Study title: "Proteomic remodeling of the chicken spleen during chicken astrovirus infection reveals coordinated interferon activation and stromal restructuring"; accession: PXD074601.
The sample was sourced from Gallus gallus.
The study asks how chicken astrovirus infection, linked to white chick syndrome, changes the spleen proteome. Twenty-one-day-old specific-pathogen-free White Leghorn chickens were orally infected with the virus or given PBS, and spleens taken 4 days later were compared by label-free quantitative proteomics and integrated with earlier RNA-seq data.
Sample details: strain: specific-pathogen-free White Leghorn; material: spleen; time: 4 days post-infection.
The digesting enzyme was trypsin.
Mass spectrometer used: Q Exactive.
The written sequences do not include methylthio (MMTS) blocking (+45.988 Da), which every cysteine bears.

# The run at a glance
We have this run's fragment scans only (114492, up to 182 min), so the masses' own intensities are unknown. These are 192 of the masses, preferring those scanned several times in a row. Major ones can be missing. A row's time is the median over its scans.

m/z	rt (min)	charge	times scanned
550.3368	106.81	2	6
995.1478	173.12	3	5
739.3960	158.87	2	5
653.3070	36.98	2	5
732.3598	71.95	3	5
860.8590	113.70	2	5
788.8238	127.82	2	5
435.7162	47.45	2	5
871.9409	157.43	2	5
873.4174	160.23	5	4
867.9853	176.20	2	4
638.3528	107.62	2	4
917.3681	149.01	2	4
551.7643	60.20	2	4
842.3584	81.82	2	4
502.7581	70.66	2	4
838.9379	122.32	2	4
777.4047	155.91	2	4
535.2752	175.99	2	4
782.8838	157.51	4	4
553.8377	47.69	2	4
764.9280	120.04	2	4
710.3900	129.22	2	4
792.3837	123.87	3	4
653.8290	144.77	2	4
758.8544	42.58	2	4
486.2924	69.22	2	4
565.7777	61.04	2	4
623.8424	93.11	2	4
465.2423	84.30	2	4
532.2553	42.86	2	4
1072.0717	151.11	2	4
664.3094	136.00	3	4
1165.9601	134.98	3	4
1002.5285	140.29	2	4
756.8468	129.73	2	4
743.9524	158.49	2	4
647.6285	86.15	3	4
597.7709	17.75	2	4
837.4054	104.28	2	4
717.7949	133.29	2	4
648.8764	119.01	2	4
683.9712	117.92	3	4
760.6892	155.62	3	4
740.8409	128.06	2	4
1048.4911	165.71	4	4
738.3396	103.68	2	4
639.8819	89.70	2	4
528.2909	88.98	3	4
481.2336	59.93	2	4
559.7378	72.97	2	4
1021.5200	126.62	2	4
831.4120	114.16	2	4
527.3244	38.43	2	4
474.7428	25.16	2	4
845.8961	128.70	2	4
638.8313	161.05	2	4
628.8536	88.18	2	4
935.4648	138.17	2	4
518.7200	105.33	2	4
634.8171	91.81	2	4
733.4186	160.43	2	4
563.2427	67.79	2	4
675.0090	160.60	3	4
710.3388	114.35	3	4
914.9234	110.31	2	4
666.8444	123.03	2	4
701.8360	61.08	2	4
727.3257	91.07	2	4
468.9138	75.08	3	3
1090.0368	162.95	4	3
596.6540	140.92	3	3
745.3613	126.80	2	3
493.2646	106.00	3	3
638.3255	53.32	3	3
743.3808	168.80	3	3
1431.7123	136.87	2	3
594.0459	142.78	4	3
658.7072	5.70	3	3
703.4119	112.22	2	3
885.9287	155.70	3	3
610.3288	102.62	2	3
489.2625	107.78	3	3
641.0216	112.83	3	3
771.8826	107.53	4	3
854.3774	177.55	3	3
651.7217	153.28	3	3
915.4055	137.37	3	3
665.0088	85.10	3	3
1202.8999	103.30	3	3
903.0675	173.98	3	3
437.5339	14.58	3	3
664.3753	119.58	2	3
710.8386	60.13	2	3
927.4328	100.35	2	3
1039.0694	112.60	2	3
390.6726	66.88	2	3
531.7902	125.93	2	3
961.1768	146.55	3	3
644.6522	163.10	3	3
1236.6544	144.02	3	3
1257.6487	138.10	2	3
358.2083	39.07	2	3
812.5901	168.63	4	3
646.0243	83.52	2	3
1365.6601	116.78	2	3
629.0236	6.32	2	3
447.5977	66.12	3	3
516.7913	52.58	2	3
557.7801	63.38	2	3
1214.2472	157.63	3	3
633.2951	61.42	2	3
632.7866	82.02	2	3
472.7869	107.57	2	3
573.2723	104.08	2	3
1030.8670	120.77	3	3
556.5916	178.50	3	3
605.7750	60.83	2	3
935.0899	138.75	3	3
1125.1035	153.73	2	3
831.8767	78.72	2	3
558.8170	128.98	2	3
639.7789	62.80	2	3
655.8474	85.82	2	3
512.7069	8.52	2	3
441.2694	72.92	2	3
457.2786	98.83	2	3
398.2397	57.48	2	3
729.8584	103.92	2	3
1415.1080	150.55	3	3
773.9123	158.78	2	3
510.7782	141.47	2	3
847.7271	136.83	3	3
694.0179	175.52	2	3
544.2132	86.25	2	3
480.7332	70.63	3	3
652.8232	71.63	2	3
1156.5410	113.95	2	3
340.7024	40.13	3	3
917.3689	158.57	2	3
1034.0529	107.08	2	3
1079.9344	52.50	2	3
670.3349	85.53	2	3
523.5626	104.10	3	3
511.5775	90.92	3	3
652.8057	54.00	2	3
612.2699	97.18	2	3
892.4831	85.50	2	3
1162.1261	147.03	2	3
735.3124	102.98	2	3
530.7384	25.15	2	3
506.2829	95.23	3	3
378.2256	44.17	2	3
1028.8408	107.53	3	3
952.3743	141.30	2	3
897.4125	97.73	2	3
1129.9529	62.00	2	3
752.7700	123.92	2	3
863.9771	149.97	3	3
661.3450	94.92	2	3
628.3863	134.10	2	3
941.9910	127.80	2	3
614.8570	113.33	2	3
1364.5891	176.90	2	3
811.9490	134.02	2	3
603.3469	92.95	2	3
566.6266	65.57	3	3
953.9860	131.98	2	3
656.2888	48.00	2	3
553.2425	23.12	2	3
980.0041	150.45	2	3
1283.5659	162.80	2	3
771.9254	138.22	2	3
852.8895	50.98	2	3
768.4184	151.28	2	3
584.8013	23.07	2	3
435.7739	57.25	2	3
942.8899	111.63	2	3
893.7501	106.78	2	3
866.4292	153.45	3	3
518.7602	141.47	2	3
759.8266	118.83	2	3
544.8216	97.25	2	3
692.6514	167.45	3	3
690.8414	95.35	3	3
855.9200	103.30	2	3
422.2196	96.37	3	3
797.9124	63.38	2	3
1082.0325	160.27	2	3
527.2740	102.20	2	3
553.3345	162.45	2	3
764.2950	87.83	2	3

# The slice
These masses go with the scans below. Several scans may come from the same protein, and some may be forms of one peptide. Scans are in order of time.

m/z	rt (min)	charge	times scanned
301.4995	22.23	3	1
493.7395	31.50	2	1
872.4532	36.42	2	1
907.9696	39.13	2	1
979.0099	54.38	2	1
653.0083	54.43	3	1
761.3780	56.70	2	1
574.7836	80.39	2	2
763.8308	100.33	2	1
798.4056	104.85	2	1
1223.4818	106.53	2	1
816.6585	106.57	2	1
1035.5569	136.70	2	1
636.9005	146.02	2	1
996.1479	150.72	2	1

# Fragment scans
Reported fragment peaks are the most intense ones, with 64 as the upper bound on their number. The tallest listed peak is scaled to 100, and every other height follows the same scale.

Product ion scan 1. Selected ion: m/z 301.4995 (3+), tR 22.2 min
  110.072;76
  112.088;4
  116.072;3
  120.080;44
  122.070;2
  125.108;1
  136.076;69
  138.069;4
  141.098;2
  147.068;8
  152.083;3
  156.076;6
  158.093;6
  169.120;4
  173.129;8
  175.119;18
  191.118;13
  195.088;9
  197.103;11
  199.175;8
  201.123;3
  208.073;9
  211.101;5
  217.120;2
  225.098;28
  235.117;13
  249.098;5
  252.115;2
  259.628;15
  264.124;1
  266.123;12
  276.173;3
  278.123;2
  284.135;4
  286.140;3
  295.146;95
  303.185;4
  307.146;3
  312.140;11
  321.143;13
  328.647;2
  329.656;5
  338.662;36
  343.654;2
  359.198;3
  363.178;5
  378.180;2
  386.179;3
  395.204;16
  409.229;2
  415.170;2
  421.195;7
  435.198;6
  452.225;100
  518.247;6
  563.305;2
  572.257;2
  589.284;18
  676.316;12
Top hit: ILSHGGYR 0.99
Labelled peaks:
  110.072;76 H immonium
  112.088;4 R-NH3 immonium
  116.072;3 ?
  120.080;44 ?
  122.070;2 ?
  125.108;1 ?
  136.076;69 Y immonium
  138.069;4 ?
  141.098;2 ?
  147.068;8 ?
  152.083;3 ?
  156.076;6 ?
  158.093;6 y1-NH3+
  169.120;4 ?
  173.129;8 LS-CO internal
  175.119;18 y1+
  191.118;13 ?
  195.088;9 HG internal
  197.103;11 SH-CO internal
  199.175;8 ?
  201.123;3 LS internal
  208.073;9 ?
  211.101;5 ?
  217.120;2 ?
  225.098;28 SH internal
  235.117;13 ?
  249.098;5 ?
  252.115;2 ?
  259.628;15 ?
  264.124;1 ?
  266.123;12 ?
  276.173;3 ?
  278.123;2 ?
  284.135;4 ?
  286.140;3 ?
  295.146;95 y5++
  303.185;4 ?
  307.146;3 ?
  312.140;11 ?
  321.143;13 ?
  328.647;2 ?
  329.656;5 y6-H2O++
  338.662;36 y6++
  343.654;2 ?
  359.198;3 ?
  363.178;5 ?
  378.180;2 y3-NH3+
  386.179;3 ?
  395.204;16 y3+
  409.229;2 ?
  415.170;2 HGGY internal
  421.195;7 ?
  435.198;6 y4-NH3+
  452.225;100 y4+
  518.247;6 ?
  563.305;2 ?
  572.257;2 y5-NH3+
  589.284;18 y5+
  676.316;12 y6+

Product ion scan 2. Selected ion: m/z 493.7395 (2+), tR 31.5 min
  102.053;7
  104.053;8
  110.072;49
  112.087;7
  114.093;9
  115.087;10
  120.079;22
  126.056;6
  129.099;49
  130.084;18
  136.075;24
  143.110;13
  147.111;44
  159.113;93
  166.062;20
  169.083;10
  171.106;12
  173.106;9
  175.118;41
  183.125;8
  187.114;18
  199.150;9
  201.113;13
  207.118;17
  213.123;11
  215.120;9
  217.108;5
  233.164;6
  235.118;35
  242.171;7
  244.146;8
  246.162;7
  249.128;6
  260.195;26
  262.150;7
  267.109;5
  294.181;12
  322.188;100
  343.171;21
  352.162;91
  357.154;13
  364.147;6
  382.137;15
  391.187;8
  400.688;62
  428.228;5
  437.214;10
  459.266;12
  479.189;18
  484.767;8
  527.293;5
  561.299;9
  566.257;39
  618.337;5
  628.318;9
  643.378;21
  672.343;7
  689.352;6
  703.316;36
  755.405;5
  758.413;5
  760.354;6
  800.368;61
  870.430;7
Top hit: SVPHEDFR 0.95
Labelled peaks:
  102.053;7 E immonium
  104.053;8 ?
  110.072;49 H immonium
  112.087;7 R-NH3 immonium
  114.093;9 ?
  115.087;10 ?
  120.079;22 F immonium
  126.056;6 ?
  129.099;49 ?
  130.084;18 ?
  136.075;24 ?
  143.110;13 ?
  147.111;44 ?
  159.113;93 a2+
  166.062;20 ?
  169.083;10 ?
  171.106;12 ?
  173.106;9 ?
  175.118;41 y1+
  183.125;8 ?
  187.114;18 ?
  199.150;9 ?
  201.113;13 ?
  207.118;17 ?
  213.123;11 ?
  215.120;9 ?
  217.108;5 ?
  233.164;6 ?
  235.118;35 PH internal
  242.171;7 ?
  244.146;8 ?
  246.162;7 ?
  249.128;6 ?
  260.195;26 ?
  262.150;7 ?
  267.109;5 HE internal
  294.181;12 ?
  322.188;100 y2+
  343.171;21 ?
  352.162;91 y5++
  357.154;13 ?
  364.147;6 ?
  382.137;15 HED internal
  391.187;8 ?
  400.688;62 y6++
  428.228;5 ?
  437.214;10 y3+
  459.266;12 ?
  479.189;18 PHED internal
  484.767;8 ?
  527.293;5 ?
  561.299;9 ?
  566.257;39 y4+
  618.337;5 ?
  628.318;9 ?
  643.378;21 ?
  672.343;7 ?
  689.352;6 ?
  703.316;36 y5+
  755.405;5 ?
  758.413;5 ?
  760.354;6 ?
  800.368;61 y6+
  870.430;7 ?
Likely interfering peptide: IDDIVSGHK, 2+, precursor 492.26. Ions: y1+ 147.111, y4+ 428.228, y5+ 527.293, y7+ 755.405, y8+ 870.430

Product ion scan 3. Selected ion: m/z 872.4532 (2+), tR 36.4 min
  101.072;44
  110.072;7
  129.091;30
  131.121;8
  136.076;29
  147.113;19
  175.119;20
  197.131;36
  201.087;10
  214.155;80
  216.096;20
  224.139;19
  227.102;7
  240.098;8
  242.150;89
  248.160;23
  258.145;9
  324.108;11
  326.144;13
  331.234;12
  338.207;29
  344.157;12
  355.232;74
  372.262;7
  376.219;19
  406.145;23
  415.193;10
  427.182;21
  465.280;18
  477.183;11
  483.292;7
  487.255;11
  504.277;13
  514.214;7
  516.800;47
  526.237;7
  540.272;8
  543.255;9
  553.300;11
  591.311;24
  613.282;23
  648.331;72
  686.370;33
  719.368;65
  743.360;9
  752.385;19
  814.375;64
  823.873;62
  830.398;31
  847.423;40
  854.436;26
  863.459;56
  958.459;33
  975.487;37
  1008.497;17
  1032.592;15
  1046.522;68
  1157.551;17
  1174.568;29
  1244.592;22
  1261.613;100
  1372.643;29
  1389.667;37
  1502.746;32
Top hit: QLLQSQAQQAGSQQTK 0.99
Labelled peaks:
  101.072;44 a1+
  110.072;7 ?
  129.091;30 ?
  131.121;8 ?
  136.076;29 ?
  147.113;19 y1+
  175.119;20 ?
  197.131;36 ?
  201.087;10 ?
  214.155;80 a2+
  216.096;20 QS internal
  224.139;19 b2-H2O+
  227.102;7 ?
  240.098;8 ?
  242.150;89 b2+
  248.160;23 y2+
  258.145;9 ?
  324.108;11 ?
  326.144;13 QSQ-H2O internal
  331.234;12 ?
  338.207;29 b3-NH3+
  344.157;12 QSQ internal
  355.232;74 b3+
  372.262;7 ?
  376.219;19 y3+
  406.145;23 ?
  415.193;10 QSQA internal
  427.182;21 ?
  465.280;18 b4-H2O+
  477.183;11 ?
  483.292;7 b4+
  487.255;11 y4-NH3+
  504.277;13 y4+
  514.214;7 ?
  516.800;47 ?
  526.237;7 ?
  540.272;8 ?
  543.255;9 ?
  553.300;11 b5-NH3+
  591.311;24 y5+
  613.282;23 ?
  648.331;72 y6+
  686.370;33 ?
  719.368;65 y7+
  743.360;9 ?
  752.385;19 ?
  814.375;64 ?
  823.873;62 ?
  830.398;31 y8-NH3+
  847.423;40 y8+
  854.436;26 ?
  863.459;56 ?
  958.459;33 y9-NH3+
  975.487;37 y9+
  1008.497;17 ?
  1032.592;15 ?
  1046.522;68 y10+
  1157.551;17 y11-NH3+
  1174.568;29 ?
  1244.592;22 y12-NH3+
  1261.613;100 y12+
  1372.643;29 y13-NH3+
  1389.667;37 y13+
  1502.746;32 y14+

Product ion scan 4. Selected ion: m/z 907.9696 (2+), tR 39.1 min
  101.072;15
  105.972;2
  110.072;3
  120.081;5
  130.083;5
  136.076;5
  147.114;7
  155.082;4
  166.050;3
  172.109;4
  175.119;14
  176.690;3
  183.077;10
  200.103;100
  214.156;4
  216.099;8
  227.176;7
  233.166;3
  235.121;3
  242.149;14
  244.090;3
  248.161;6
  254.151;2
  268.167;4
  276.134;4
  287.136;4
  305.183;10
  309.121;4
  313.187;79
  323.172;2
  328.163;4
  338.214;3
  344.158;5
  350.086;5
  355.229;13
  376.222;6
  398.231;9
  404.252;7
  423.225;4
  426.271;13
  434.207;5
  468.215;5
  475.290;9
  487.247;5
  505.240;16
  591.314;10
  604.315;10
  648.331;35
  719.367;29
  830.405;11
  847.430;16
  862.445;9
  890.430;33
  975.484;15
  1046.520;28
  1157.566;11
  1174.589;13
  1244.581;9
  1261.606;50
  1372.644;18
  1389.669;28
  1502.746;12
Against scan 3, this peptide measures about 71.03 Da heavier. Recurring here: scan 3's y6+, y7+, y8+, y9+, y10+, y12+, y13+ and y14+. Shifted by that mass: that scan's b2+ to 313.187 (b3+ here), b3+ to 426.271 (b4+ here).
Top hit: AQLLQSQAQQAGSQQTK 0.99
Labelled peaks:
  101.072;15 Q immonium
  105.972;2 ?
  110.072;3 ?
  120.081;5 ?
  130.083;5 ?
  136.076;5 ?
  147.114;7 y1+
  155.082;4 ?
  166.050;3 ?
  172.109;4 a2+
  175.119;14 ?
  176.690;3 ?
  183.077;10 b2-NH3+
  200.103;100 b2+
  214.156;4 QL-CO internal
  216.099;8 QS internal
  227.176;7 LL internal
  233.166;3 ?
  235.121;3 ?
  242.149;14 QL internal
  244.090;3 ?
  248.161;6 y2+
  254.151;2 ?
  268.167;4 ?
  276.134;4 ?
  287.136;4 SQA internal
  305.183;10 ?
  309.121;4 ?
  313.187;79 b3+
  323.172;2 ?
  328.163;4 QAQ internal
  338.214;3 ?
  344.158;5 QSQ internal
  350.086;5 ?
  355.229;13 ?
  376.222;6 y3+
  398.231;9 ?
  404.252;7 ?
  423.225;4 ?
  426.271;13 b4+
  434.207;5 ?
  468.215;5 ?
  475.290;9 ?
  487.247;5 y4-NH3+
  505.240;16 ?
  591.314;10 y5+
  604.315;10 ?
  648.331;35 y6+
  719.367;29 y7+
  830.405;11 y8-NH3+
  847.430;16 y8+
  862.445;9 ?
  890.430;33 ?
  975.484;15 y9+
  1046.520;28 y10+
  1157.566;11 y11-NH3+
  1174.589;13 y11+
  1244.581;9 y12-NH3+
  1261.606;50 y12+
  1372.644;18 y13-NH3+
  1389.669;28 y13+
  1502.746;12 y14+

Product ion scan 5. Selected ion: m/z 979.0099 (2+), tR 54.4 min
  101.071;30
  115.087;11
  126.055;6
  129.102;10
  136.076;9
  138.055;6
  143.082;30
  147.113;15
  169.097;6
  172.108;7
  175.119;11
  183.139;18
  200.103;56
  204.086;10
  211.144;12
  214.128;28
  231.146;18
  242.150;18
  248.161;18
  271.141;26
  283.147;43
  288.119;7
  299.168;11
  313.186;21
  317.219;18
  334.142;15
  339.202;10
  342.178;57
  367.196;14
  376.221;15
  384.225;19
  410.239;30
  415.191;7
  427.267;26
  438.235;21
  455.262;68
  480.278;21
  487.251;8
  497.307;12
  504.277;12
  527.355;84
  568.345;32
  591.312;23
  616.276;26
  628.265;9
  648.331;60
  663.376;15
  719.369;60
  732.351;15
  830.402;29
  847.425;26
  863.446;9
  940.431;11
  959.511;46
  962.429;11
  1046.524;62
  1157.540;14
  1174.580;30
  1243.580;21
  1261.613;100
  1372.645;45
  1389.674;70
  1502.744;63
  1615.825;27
Compared with scan 4, this peptide measures about 142.08 Da heavier. Shared peaks include scan 4's y6+, y7+, y8+, y10+, y11+, y12+, y13+ and y14+. Moved by the same mass: that scan's b2+ to 342.178 (b4+ here), b3+ to 455.262 (b5+ here), b4+ to 568.345 (b6+ here).
Top hit: AAAQLLQSQAQQAGSQQTK 0.99
Labelled peaks:
  101.071;30 Q immonium
  115.087;11 a2+
  126.055;6 ?
  129.102;10 y1-H2O+
  136.076;9 ?
  138.055;6 ?
  143.082;30 b2+
  147.113;15 y1+
  169.097;6 ?
  172.108;7 AQ-CO internal
  175.119;11 ?
  183.139;18 ?
  200.103;56 AQ internal
  204.086;10 ?
  211.144;12 ?
  214.128;28 ?
  231.146;18 ?
  242.150;18 QL internal
  248.161;18 y2+
  271.141;26 AAQ internal
  283.147;43 ?
  288.119;7 ?
  299.168;11 ?
  313.186;21 AQL internal
  317.219;18 ?
  334.142;15 ?
  339.202;10 ?
  342.178;57 b4+
  367.196;14 ?
  376.221;15 y3+
  384.225;19 AAQL internal
  410.239;30 ?
  415.191;7 QSQA internal
  427.267;26 a5+
  438.235;21 b5-NH3+
  455.262;68 b5+
  480.278;21 ?
  487.251;8 y4-NH3+
  497.307;12 ?
  504.277;12 y4+
  527.355;84 ?
  568.345;32 b6+
  591.312;23 y5+
  616.276;26 ?
  628.265;9 ?
  648.331;60 y6+
  663.376;15 ?
  719.369;60 y7+
  732.351;15 ?
  830.402;29 y8-NH3+
  847.425;26 y8+
  863.446;9 y16-H2O++
  940.431;11 ?
  959.511;46 ?
  962.429;11 ?
  1046.524;62 y10+
  1157.540;14 ?
  1174.580;30 y11+
  1243.580;21 ?
  1261.613;100 y12+
  1372.645;45 y13-NH3+
  1389.674;70 y13+
  1502.744;63 y14+
  1615.825;27 ?

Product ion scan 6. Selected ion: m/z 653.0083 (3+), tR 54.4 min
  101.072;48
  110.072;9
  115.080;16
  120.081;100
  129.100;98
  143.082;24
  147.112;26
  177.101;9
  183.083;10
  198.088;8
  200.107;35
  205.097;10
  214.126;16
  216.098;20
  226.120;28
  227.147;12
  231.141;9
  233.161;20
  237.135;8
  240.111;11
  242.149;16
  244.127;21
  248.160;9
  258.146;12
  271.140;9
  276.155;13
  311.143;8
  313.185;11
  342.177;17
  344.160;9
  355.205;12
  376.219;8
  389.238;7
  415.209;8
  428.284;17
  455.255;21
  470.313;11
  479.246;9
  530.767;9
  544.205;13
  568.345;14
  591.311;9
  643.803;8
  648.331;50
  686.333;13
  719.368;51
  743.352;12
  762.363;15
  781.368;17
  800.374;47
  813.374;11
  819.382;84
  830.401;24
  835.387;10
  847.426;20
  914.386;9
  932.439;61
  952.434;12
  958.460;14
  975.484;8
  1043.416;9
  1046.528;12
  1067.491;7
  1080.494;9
The same neutral mass as scan 5, at another charge and at about the same time. The peaks in common include that scan's y1+, y2+, y3+, y5+, y6+, y7+, y8+ and y10+.
Top hit: AAAQLLQSQAQQAGSQQTK 0.99
Labelled peaks:
  101.072;48 Q immonium
  110.072;9 ?
  115.080;16 ?
  120.081;100 ?
  129.100;98 ?
  143.082;24 b2+
  147.112;26 y1+
  177.101;9 ?
  183.083;10 ?
  198.088;8 AGS-H2O internal
  200.107;35 ?
  205.097;10 ?
  214.126;16 ?
  216.098;20 AGS internal
  226.120;28 ?
  227.147;12 ?
  231.141;9 ?
  233.161;20 ?
  237.135;8 ?
  240.111;11 ?
  242.149;16 ?
  244.127;21 y4-NH3++
  248.160;9 y2+
  258.146;12 ?
  271.140;9 AAQ internal
  276.155;13 ?
  311.143;8 ?
  313.185;11 AQL internal
  342.177;17 b4+
  344.160;9 ?
  355.205;12 ?
  376.219;8 y3+
  389.238;7 ?
  415.209;8 y8-H2O++
  428.284;17 ?
  455.255;21 ?
  470.313;11 ?
  479.246;9 y9-H2O++
  530.767;9 ?
  544.205;13 ?
  568.345;14 b6+
  591.311;9 y5+
  643.803;8 ?
  648.331;50 y6+
  686.333;13 y13-H2O++
  719.368;51 y7+
  743.352;12 ?
  762.363;15 ?
  781.368;17 ?
  800.374;47 ?
  813.374;11 ?
  819.382;84 ?
  830.401;24 y8-NH3+
  835.387;10 ?
  847.426;20 y8+
  914.386;9 ?
  932.439;61 ?
  952.434;12 ?
  958.460;14 y9-NH3+
  975.484;8 y9+
  1043.416;9 ?
  1046.528;12 y10+
  1067.491;7 ?
  1080.494;9 ?

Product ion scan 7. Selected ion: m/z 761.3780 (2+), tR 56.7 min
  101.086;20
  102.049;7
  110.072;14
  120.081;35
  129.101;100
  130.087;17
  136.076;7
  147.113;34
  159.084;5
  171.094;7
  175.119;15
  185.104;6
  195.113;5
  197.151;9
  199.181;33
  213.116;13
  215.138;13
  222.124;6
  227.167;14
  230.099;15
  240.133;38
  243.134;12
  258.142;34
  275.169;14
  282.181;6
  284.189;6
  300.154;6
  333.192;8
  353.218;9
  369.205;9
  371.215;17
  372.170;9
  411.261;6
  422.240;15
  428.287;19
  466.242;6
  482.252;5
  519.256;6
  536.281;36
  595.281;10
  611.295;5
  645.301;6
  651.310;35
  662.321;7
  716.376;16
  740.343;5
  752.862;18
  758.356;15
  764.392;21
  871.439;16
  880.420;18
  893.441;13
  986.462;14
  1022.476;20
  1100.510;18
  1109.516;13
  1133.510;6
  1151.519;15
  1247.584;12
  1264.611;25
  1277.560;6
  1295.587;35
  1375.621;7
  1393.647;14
Top hit: KELEEELN[Deamidated]NFQK 0.99
Labelled peaks:
  101.086;20 ?
  102.049;7 ?
  110.072;14 ?
  120.081;35 F immonium
  129.101;100 y1-H2O+
  130.087;17 y1-NH3+
  136.076;7 ?
  147.113;34 y1+
  159.084;5 ?
  171.094;7 ?
  175.119;15 ?
  185.104;6 ?
  195.113;5 ?
  197.151;9 ?
  199.181;33 ?
  213.116;13 ?
  215.138;13 EL-CO internal
  222.124;6 ?
  227.167;14 ?
  230.099;15 ?
  240.133;38 b2-H2O+
  243.134;12 EL internal
  258.142;34 b2+
  275.169;14 y2+
  282.181;6 ?
  284.189;6 ?
  300.154;6 ?
  333.192;8 ?
  353.218;9 b3-H2O+
  369.205;9 ?
  371.215;17 ?
  372.170;9 ?
  411.261;6 ?
  422.240;15 y3+
  428.287;19 ?
  466.242;6 ?
  482.252;5 ?
  519.256;6 y4-NH3+
  536.281;36 y4+
  595.281;10 ?
  611.295;5 b5-H2O+
  645.301;6 ?
  651.310;35 y5+
  662.321;7 ?
  716.376;16 ?
  740.343;5 b6-H2O+
  752.862;18 precursor-NH3++
  758.356;15 b6+
  764.392;21 y6+
  871.439;16 b7+
  880.420;18 ?
  893.441;13 y7+
  986.462;14 b8+
  1022.476;20 y8+
  1100.510;18 b9+
  1109.516;13 ?
  1133.510;6 y9-H2O+
  1151.519;15 y9+
  1247.584;12 b10+
  1264.611;25 y10+
  1277.560;6 ?
  1295.587;35 ?
  1375.621;7 b11+
  1393.647;14 y11+

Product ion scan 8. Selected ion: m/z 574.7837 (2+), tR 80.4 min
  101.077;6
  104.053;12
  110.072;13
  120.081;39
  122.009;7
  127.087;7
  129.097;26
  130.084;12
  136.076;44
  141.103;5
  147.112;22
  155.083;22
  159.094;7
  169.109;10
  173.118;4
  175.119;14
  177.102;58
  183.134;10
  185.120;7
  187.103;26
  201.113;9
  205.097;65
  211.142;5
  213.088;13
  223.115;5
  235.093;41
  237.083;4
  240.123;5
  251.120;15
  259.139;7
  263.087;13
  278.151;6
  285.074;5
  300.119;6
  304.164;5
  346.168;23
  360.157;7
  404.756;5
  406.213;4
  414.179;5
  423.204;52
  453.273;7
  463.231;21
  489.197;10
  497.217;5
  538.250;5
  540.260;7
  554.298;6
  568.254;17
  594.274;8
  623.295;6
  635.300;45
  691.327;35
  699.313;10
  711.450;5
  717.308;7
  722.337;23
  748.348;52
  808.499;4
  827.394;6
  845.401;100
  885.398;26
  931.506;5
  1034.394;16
Top hit: GFVPGPMGGAMK 0.99
Labelled peaks:
  101.077;6 ?
  104.053;12 M immonium
  110.072;13 ?
  120.081;39 F immonium
  122.009;7 ?
  127.087;7 PG-CO internal
  129.097;26 ?
  130.084;12 y1-NH3+
  136.076;44 ?
  141.103;5 ?
  147.112;22 y1+
  155.083;22 PG internal
  159.094;7 ?
  169.109;10 ?
  173.118;4 ?
  175.119;14 ?
  177.102;58 a2+
  183.134;10 ?
  185.120;7 ?
  187.103;26 ?
  201.113;9 ?
  205.097;65 b2+
  211.142;5 ?
  213.088;13 ?
  223.115;5 ?
  235.093;41 ?
  237.083;4 ?
  240.123;5 ?
  251.120;15 ?
  259.139;7 ?
  263.087;13 ?
  278.151;6 y2+
  285.074;5 ?
  300.119;6 ?
  304.164;5 b3+
  346.168;23 y7++
  360.157;7 ?
  404.756;5 ?
  406.213;4 y4+
  414.179;5 PMGGA internal
  423.204;52 y9++
  453.273;7 ?
  463.231;21 y5+
  489.197;10 ?
  497.217;5 PGPMGG internal
  538.250;5 ?
  540.260;7 ?
  554.298;6 ?
  568.254;17 ?
  594.274;8 y6+
  623.295;6 ?
  635.300;45 ?
  691.327;35 y7+
  699.313;10 ?
  711.450;5 ?
  717.308;7 ?
  722.337;23 ?
  748.348;52 y8+
  808.499;4 ?
  827.394;6 ?
  845.401;100 y9+
  885.398;26 ?
  931.506;5 ?
  1034.394;16 ?

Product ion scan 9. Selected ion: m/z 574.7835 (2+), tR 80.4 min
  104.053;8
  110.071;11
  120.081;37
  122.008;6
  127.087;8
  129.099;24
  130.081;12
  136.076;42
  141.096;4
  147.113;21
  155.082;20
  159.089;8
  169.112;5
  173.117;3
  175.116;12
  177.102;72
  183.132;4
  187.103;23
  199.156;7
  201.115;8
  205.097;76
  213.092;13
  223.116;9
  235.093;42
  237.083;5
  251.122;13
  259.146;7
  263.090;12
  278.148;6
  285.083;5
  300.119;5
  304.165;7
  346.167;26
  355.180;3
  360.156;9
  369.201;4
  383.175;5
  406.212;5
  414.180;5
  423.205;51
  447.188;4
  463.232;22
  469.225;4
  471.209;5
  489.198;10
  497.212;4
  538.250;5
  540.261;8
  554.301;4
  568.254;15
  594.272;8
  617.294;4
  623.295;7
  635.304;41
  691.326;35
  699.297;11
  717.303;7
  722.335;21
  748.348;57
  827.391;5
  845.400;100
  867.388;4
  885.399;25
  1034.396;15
Same precursor as scan 8 and at about the same time. Recurring here: scan 8's y4+, y5+, y6+, y7+, y7++, y8+, y9+ and y9++.
Top hit: GFVPGPMGGAMK 0.99
Labelled peaks:
  104.053;8 M immonium
  110.071;11 ?
  120.081;37 F immonium
  122.008;6 ?
  127.087;8 PG-CO internal
  129.099;24 ?
  130.081;12 ?
  136.076;42 ?
  141.096;4 ?
  147.113;21 y1+
  155.082;20 PG internal
  159.089;8 ?
  169.112;5 ?
  173.117;3 ?
  175.116;12 ?
  177.102;72 a2+
  183.132;4 ?
  187.103;23 ?
  199.156;7 ?
  201.115;8 ?
  205.097;76 b2+
  213.092;13 ?
  223.116;9 ?
  235.093;42 ?
  237.083;5 ?
  251.122;13 ?
  259.146;7 ?
  263.090;12 ?
  278.148;6 ?
  285.083;5 ?
  300.119;5 ?
  304.165;7 b3+
  346.167;26 y7++
  355.180;3 ?
  360.156;9 ?
  369.201;4 ?
  383.175;5 PGPM internal
  406.212;5 y4+
  414.180;5 PMGGA internal
  423.205;51 y9++
  447.188;4 ?
  463.232;22 y5+
  469.225;4 ?
  471.209;5 ?
  489.198;10 ?
  497.212;4 ?
  538.250;5 ?
  540.261;8 ?
  554.301;4 ?
  568.254;15 ?
  594.272;8 y6+
  617.294;4 ?
  623.295;7 ?
  635.304;41 ?
  691.326;35 y7+
  699.297;11 ?
  717.303;7 ?
  722.335;21 ?
  748.348;57 y8+
  827.391;5 ?
  845.400;100 y9+
  867.388;4 ?
  885.399;25 ?
  1034.396;15 ?

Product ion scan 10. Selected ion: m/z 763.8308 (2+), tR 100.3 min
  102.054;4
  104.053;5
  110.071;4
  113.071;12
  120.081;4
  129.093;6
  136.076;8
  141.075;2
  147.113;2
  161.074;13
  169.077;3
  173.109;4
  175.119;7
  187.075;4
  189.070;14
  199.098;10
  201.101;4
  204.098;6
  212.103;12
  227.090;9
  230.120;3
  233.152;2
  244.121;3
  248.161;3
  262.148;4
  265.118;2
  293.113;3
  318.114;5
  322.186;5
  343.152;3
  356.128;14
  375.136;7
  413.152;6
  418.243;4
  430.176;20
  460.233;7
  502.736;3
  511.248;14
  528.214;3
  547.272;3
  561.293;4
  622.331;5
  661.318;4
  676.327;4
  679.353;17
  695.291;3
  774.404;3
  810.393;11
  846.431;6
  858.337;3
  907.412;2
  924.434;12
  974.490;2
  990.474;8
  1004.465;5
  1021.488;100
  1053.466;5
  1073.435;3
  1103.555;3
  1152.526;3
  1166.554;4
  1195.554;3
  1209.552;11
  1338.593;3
Top hit: GMEGMPNMGGFGVSR 0.99
Labelled peaks:
  102.054;4 E immonium
  104.053;5 M immonium
  110.071;4 ?
  113.071;12 ?
  120.081;4 F immonium
  129.093;6 ?
  136.076;8 ?
  141.075;2 ?
  147.113;2 ?
  161.074;13 a2+
  169.077;3 ?
  173.109;4 ?
  175.119;7 y1+
  187.075;4 ?
  189.070;14 b2+
  199.098;10 ?
  201.101;4 ?
  204.098;6 ?
  212.103;12 PN internal
  227.090;9 ?
  230.120;3 ?
  233.152;2 ?
  244.121;3 ?
  248.161;3 ?
  262.148;4 y2+
  265.118;2 ?
  293.113;3 ?
  318.114;5 b3+
  322.186;5 ?
  343.152;3 ?
  356.128;14 ?
  375.136;7 b4+
  413.152;6 ?
  418.243;4 y4+
  430.176;20 ?
  460.233;7 ?
  502.736;3 y10-NH3++
  511.248;14 y10++
  528.214;3 ?
  547.272;3 ?
  561.293;4 ?
  622.331;5 y6+
  661.318;4 ?
  676.327;4 ?
  679.353;17 y7+
  695.291;3 ?
  774.404;3 ?
  810.393;11 y8+
  846.431;6 ?
  858.337;3 ?
  907.412;2 y9-NH3+
  924.434;12 y9+
  974.490;2 ?
  990.474;8 ?
  1004.465;5 y10-NH3+
  1021.488;100 y10+
  1053.466;5 ?
  1073.435;3 ?
  1103.555;3 ?
  1152.526;3 y11+
  1166.554;4 ?
  1195.554;3 ?
  1209.552;11 y12+
  1338.593;3 y13+

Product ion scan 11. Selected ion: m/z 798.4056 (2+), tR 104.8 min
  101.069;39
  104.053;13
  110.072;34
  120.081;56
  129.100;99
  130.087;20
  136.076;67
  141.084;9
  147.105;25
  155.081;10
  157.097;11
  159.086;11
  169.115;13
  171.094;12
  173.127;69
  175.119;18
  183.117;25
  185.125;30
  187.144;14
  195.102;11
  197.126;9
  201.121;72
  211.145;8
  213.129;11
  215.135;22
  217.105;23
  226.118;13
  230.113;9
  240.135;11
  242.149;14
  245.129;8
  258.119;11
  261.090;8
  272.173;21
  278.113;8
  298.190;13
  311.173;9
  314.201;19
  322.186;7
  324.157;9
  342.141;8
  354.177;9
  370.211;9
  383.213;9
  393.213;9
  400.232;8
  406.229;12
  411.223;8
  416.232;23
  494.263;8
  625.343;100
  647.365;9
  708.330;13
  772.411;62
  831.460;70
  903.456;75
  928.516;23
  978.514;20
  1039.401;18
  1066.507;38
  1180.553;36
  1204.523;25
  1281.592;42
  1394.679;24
Top hit: TVLTNYMFPQQPR at M+1 0.99
Labelled peaks:
  101.069;39 ?
  104.053;13 M immonium
  110.072;34 ?
  120.081;56 F immonium
  129.100;99 ?
  130.087;20 ?
  136.076;67 Y immonium
  141.084;9 ?
  147.105;25 ?
  155.081;10 ?
  157.097;11 ?
  159.086;11 ?
  169.115;13 ?
  171.094;12 ?
  173.127;69 a2+
  175.119;18 y1+
  183.117;25 ?
  185.125;30 ?
  187.144;14 ?
  195.102;11 ?
  197.126;9 ?
  201.121;72 b2+
  211.145;8 ?
  213.129;11 ?
  215.135;22 ?
  217.105;23 ?
  226.118;13 PQ internal
  230.113;9 ?
  240.135;11 ?
  242.149;14 ?
  245.129;8 FP internal
  258.119;11 ?
  261.090;8 ?
  272.173;21 y2+
  278.113;8 NY internal
  298.190;13 ?
  311.173;9 ?
  314.201;19 ?
  322.186;7 ?
  324.157;9 ?
  342.141;8 ?
  354.177;9 PQQ internal
  370.211;9 ?
  383.213;9 ?
  393.213;9 ?
  400.232;8 y3+
  406.229;12 ?
  411.223;8 ?
  416.232;23 ?
  494.263;8 ?
  625.343;100 y5+
  647.365;9 ?
  708.330;13 ?
  772.411;62 y6+
  831.460;70 ?
  903.456;75 y7+
  928.516;23 ?
  978.514;20 ?
  1039.401;18 ?
  1066.507;38 y8+
  1180.553;36 y9+
  1204.523;25 ?
  1281.592;42 y10+
  1394.679;24 y11+

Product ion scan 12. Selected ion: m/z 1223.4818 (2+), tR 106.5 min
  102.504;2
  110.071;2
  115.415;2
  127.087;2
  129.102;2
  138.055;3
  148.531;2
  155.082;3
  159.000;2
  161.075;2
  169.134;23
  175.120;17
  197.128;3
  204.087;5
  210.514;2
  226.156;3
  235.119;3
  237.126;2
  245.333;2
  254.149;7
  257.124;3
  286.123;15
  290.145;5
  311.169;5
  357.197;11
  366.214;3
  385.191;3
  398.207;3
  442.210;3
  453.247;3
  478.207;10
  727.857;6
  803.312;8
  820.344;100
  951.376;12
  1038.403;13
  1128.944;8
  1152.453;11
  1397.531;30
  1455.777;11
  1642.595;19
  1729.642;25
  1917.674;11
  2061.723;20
Top hit: MGPVGSGMSGGMGGMNSMPGGMGMDR 0.99
Labelled peaks:
  102.504;2 ?
  110.071;2 ?
  115.415;2 ?
  127.087;2 GP-CO internal
  129.102;2 ?
  138.055;3 ?
  148.531;2 ?
  155.082;3 GP internal
  159.000;2 ?
  161.075;2 a2+
  169.134;23 PV-CO internal
  175.120;17 y1+
  197.128;3 PV internal
  204.087;5 ?
  210.514;2 ?
  226.156;3 ?
  235.119;3 ?
  237.126;2 ?
  245.333;2 ?
  254.149;7 GPV internal
  257.124;3 ?
  286.123;15 b3+
  290.145;5 y2+
  311.169;5 GPVG internal
  357.197;11 a4+
  366.214;3 ?
  385.191;3 b4+
  398.207;3 ?
  442.210;3 b5+
  453.247;3 ?
  478.207;10 y4+
  727.857;6 ?
  803.312;8 y8-NH3+
  820.344;100 y8+
  951.376;12 y9+
  1038.403;13 y10+
  1128.944;8 ?
  1152.453;11 y11+
  1397.531;30 y14+
  1455.777;11 ?
  1642.595;19 y17+
  1729.642;25 y18+
  1917.674;11 ?
  2061.723;20 ?

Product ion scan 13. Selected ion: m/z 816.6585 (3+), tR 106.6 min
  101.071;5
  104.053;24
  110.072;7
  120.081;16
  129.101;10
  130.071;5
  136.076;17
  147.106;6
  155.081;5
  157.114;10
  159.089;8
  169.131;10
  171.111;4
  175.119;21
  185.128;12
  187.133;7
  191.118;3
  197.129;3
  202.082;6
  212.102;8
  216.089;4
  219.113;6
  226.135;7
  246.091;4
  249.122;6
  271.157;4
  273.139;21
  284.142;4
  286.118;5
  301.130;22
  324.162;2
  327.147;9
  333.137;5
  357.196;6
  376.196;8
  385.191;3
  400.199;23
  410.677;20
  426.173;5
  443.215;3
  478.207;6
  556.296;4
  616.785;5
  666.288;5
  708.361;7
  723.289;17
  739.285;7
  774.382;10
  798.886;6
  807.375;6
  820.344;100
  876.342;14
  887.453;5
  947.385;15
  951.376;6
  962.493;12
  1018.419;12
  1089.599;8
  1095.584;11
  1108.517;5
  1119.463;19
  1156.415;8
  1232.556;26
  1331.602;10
Top hit: MGPVGSGMSGGMGGMNSMPGGMGMDR at M+2 0.90
Labelled peaks:
  101.071;5 ?
  104.053;24 M immonium
  110.072;7 ?
  120.081;16 ?
  129.101;10 ?
  130.071;5 ?
  136.076;17 ?
  147.106;6 ?
  155.081;5 ?
  157.114;10 ?
  159.089;8 ?
  169.131;10 ?
  171.111;4 ?
  175.119;21 y1+
  185.128;12 ?
  187.133;7 ?
  191.118;3 ?
  197.129;3 ?
  202.082;6 GSG internal
  212.102;8 PGG internal
  216.089;4 ?
  219.113;6 ?
  226.135;7 ?
  246.091;4 GGM internal
  249.122;6 ?
  271.157;4 ?
  273.139;21 ?
  284.142;4 ?
  286.118;5 b3+
  301.130;22 ?
  324.162;2 ?
  327.147;9 ?
  333.137;5 ?
  357.196;6 a4+
  376.196;8 ?
  385.191;3 b4+
  400.199;23 ?
  410.677;20 y8++
  426.173;5 ?
  443.215;3 ?
  478.207;6 y4+
  556.296;4 ?
  616.785;5 ?
  666.288;5 ?
  708.361;7 ?
  723.289;17 y7+
  739.285;7 ?
  774.382;10 ?
  798.886;6 ?
  807.375;6 ?
  820.344;100 y8+
  876.342;14 ?
  887.453;5 ?
  947.385;15 ?
  951.376;6 y9+
  962.493;12 ?
  1018.419;12 ?
  1089.599;8 ?
  1095.584;11 ?
  1108.517;5 ?
  1119.463;19 ?
  1156.415;8 ?
  1232.556;26 ?
  1331.602;10 ?

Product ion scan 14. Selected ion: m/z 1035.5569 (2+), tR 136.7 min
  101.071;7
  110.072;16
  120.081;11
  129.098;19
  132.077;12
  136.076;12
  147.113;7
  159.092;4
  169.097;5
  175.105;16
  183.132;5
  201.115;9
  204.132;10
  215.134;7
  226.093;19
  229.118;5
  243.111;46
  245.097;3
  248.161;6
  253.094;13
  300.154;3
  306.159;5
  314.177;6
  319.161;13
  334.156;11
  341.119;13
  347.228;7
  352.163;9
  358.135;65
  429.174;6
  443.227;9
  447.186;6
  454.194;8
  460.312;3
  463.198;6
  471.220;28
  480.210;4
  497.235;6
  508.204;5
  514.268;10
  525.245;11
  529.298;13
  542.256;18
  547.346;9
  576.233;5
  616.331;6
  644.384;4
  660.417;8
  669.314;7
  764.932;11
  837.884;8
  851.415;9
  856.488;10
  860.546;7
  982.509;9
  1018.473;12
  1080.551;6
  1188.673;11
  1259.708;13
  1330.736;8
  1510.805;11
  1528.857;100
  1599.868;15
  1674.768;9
Top hit: NQDLAPTAAEQASILSLVTK 0.99
Labelled peaks:
  101.071;7 Q immonium
  110.072;16 ?
  120.081;11 ?
  129.098;19 ?
  132.077;12 ?
  136.076;12 ?
  147.113;7 y1+
  159.092;4 ?
  169.097;5 AP internal
  175.105;16 ?
  183.132;5 ?
  201.115;9 ?
  204.132;10 ?
  215.134;7 ?
  226.093;19 ?
  229.118;5 DL internal
  243.111;46 b2+
  245.097;3 ?
  248.161;6 y2+
  253.094;13 ?
  300.154;3 DLA internal
  306.159;5 ?
  314.177;6 ?
  319.161;13 ?
  334.156;11 ?
  341.119;13 ?
  347.228;7 y3+
  352.163;9 ?
  358.135;65 b3+
  429.174;6 ?
  443.227;9 a4+
  447.186;6 ?
  454.194;8 b4-NH3+
  460.312;3 y4+
  463.198;6 ?
  471.220;28 b4+
  480.210;4 ?
  497.235;6 ?
  508.204;5 ?
  514.268;10 ?
  525.245;11 ?
  529.298;13 ?
  542.256;18 b5+
  547.346;9 y5+
  576.233;5 ?
  616.331;6 ?
  644.384;4 ?
  660.417;8 ?
  669.314;7 ?
  764.932;11 y15++
  837.884;8 ?
  851.415;9 ?
  856.488;10 ?
  860.546;7 y8+
  982.509;9 ?
  1018.473;12 ?
  1080.551;6 ?
  1188.673;11 y11+
  1259.708;13 y12+
  1330.736;8 ?
  1510.805;11 ?
  1528.857;100 y15+
  1599.868;15 ?
  1674.768;9 ?

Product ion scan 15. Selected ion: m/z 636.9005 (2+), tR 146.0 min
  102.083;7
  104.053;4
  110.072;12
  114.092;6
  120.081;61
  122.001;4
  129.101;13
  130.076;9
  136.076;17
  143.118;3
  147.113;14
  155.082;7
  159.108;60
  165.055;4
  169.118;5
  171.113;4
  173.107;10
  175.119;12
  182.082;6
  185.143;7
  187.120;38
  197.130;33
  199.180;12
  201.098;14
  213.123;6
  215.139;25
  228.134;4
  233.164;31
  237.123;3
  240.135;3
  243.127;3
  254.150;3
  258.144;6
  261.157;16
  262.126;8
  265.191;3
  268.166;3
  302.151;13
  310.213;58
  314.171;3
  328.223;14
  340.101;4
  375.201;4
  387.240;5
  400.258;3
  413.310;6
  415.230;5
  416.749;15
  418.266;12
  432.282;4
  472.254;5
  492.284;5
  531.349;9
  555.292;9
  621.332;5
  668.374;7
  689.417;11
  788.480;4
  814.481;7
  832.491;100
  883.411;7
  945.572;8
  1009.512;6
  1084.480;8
Top hit: LTLIPGFIGTLK 0.95
Labelled peaks:
  102.083;7 ?
  104.053;4 ?
  110.072;12 ?
  114.092;6 ?
  120.081;61 F immonium
  122.001;4 ?
  129.101;13 y1-H2O+
  130.076;9 ?
  136.076;17 ?
  143.118;3 IG-CO internal
  147.113;14 y1+
  155.082;7 PG internal
  159.108;60 ?
  165.055;4 ?
  169.118;5 ?
  171.113;4 IG internal
  173.107;10 ?
  175.119;12 ?
  182.082;6 ?
  185.143;7 ?
  187.120;38 ?
  197.130;33 b2-H2O+
  199.180;12 ?
  201.098;14 ?
  213.123;6 ?
  215.139;25 b2+
  228.134;4 ?
  233.164;31 FI-CO internal
  237.123;3 ?
  240.135;3 ?
  243.127;3 ?
  254.150;3 ?
  258.144;6 ?
  261.157;16 FI internal
  262.126;8 ?
  265.191;3 ?
  268.166;3 IPG internal
  302.151;13 PGF internal
  310.213;58 b3-H2O+
  314.171;3 ?
  328.223;14 b3+
  340.101;4 ?
  375.201;4 GFIG internal
  387.240;5 ?
  400.258;3 y4-H2O+
  413.310;6 ?
  415.230;5 IPGF internal
  416.749;15 y8++
  418.266;12 y4+
  432.282;4 ?
  472.254;5 PGFIG internal
  492.284;5 ?
  531.349;9 y5+
  555.292;9 ?
  621.332;5 ?
  668.374;7 ?
  689.417;11 ?
  788.480;4 ?
  814.481;7 y8-H2O+
  832.491;100 y8+
  883.411;7 ?
  945.572;8 y9+
  1009.512;6 ?
  1084.480;8 ?

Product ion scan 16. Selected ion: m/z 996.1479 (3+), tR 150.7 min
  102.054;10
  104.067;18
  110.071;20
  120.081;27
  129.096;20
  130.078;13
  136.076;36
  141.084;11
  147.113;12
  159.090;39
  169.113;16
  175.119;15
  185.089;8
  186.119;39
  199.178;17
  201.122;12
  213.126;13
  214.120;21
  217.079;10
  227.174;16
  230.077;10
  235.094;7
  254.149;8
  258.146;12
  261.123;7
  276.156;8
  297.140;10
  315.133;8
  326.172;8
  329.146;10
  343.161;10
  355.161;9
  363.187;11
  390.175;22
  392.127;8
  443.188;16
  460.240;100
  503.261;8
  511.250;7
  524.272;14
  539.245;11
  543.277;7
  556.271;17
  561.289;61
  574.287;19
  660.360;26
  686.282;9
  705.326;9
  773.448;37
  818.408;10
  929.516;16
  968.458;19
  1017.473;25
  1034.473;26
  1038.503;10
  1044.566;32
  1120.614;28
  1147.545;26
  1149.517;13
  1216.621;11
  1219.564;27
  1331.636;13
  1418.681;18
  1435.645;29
Top hit: ILGQEGDASYLASEMSTWDGVIVTPSEK at M+3 0.90
Labelled peaks:
  102.054;10 E immonium
  104.067;18 ?
  110.071;20 ?
  120.081;27 ?
  129.096;20 ?
  130.078;13 ?
  136.076;36 Y immonium
  141.084;11 ?
  147.113;12 y1+
  159.090;39 W immonium
  169.113;16 ?
  175.119;15 ?
  185.089;8 ?
  186.119;39 ?
  199.178;17 a2+
  201.122;12 VT internal
  213.126;13 ?
  214.120;21 ?
  217.079;10 ?
  227.174;16 b2+
  230.077;10 ?
  235.094;7 ?
  254.149;8 ?
  258.146;12 y2-H2O+
  261.123;7 ?
  276.156;8 y2+
  297.140;10 ?
  315.133;8 GQE internal
  326.172;8 ?
  329.146;10 ?
  343.161;10 ?
  355.161;9 ?
  363.187;11 y3+
  390.175;22 ?
  392.127;8 ?
  443.188;16 ?
  460.240;100 y4+
  503.261;8 ?
  511.250;7 ?
  524.272;14 b5-NH3+
  539.245;11 ?
  543.277;7 y5-H2O+
  556.271;17 ?
  561.289;61 y5+
  574.287;19 ?
  660.360;26 y6+
  686.282;9 ?
  705.326;9 ?
  773.448;37 y7+
  818.408;10 ?
  929.516;16 y9+
  968.458;19 ?
  1017.473;25 ?
  1034.473;26 b10+
  1038.503;10 ?
  1044.566;32 y10+
  1120.614;28 ?
  1147.545;26 b11+
  1149.517;13 ?
  1216.621;11 ?
  1219.564;27 ?
  1331.636;13 ?
  1418.681;18 ?
  1435.645;29 y27++

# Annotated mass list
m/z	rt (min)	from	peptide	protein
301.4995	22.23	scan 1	ILSHGGYR	ILF2
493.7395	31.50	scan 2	SVPHEDFR	MYEF2
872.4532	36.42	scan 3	QLLQSQAQQAGSQQTK	SEPTIN11
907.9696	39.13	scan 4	AQLLQSQAQQAGSQQTK	SEPTIN11
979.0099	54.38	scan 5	AAAQLLQSQAQQAGSQQTK	SEPTIN11
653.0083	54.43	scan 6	AAAQLLQSQAQQAGSQQTK	SEPTIN11
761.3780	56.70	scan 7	KELEEELN[Deamidated]NFQK	SEPTIN11
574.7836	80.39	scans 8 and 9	GFVPGPMGGAMK	MYEF2
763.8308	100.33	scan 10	GMEGMPNMGGFGVSR	MYEF2
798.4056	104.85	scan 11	TVLTNYMFPQQPR at M+1	ERBIN
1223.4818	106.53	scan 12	MGPVGSGMSGGMGGMNSMPGGMGMDR	MYEF2
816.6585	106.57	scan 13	MGPVGSGMSGGMGGMNSMPGGMGMDR at M+2	MYEF2
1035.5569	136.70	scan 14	NQDLAPTAAEQASILSLVTK	ILF2
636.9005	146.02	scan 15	LTLIPGFIGTLK	ERBIN
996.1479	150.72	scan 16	ILGQEGDASYLASEMSTWDGVIVTPSEK at M+3	ILF2

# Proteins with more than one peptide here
- Scans 1, 14 and 16: 3 peptides of Interleukin enhancer binding factor 2 (ILF2, A0A8V1A7Y0). These scans cover residues 158-177, 417-424 and 426-453 of its 487 residues.
- Scans 2, 8, 9, 10, 12 and 13: 4 peptides of Myelin expression factor 2 (MYEF2, A0A8V0Z5S9). These scans cover residues 334-341, 409-423, 475-500 and 525-536 of its 621 residues.
- Scans 3, 4, 5, 6 and 7: 4 peptides of Septin 11 (SEPTIN11, A0A8V0XBE4). These scans cover residues 386-397 and 400-418 of its 512 residues.
- Scans 11 and 15: 2 peptides of Erbin (ERBIN, A0A8V0YHK9). These scans cover residues 219-230 and 420-432 of its 1467 residues.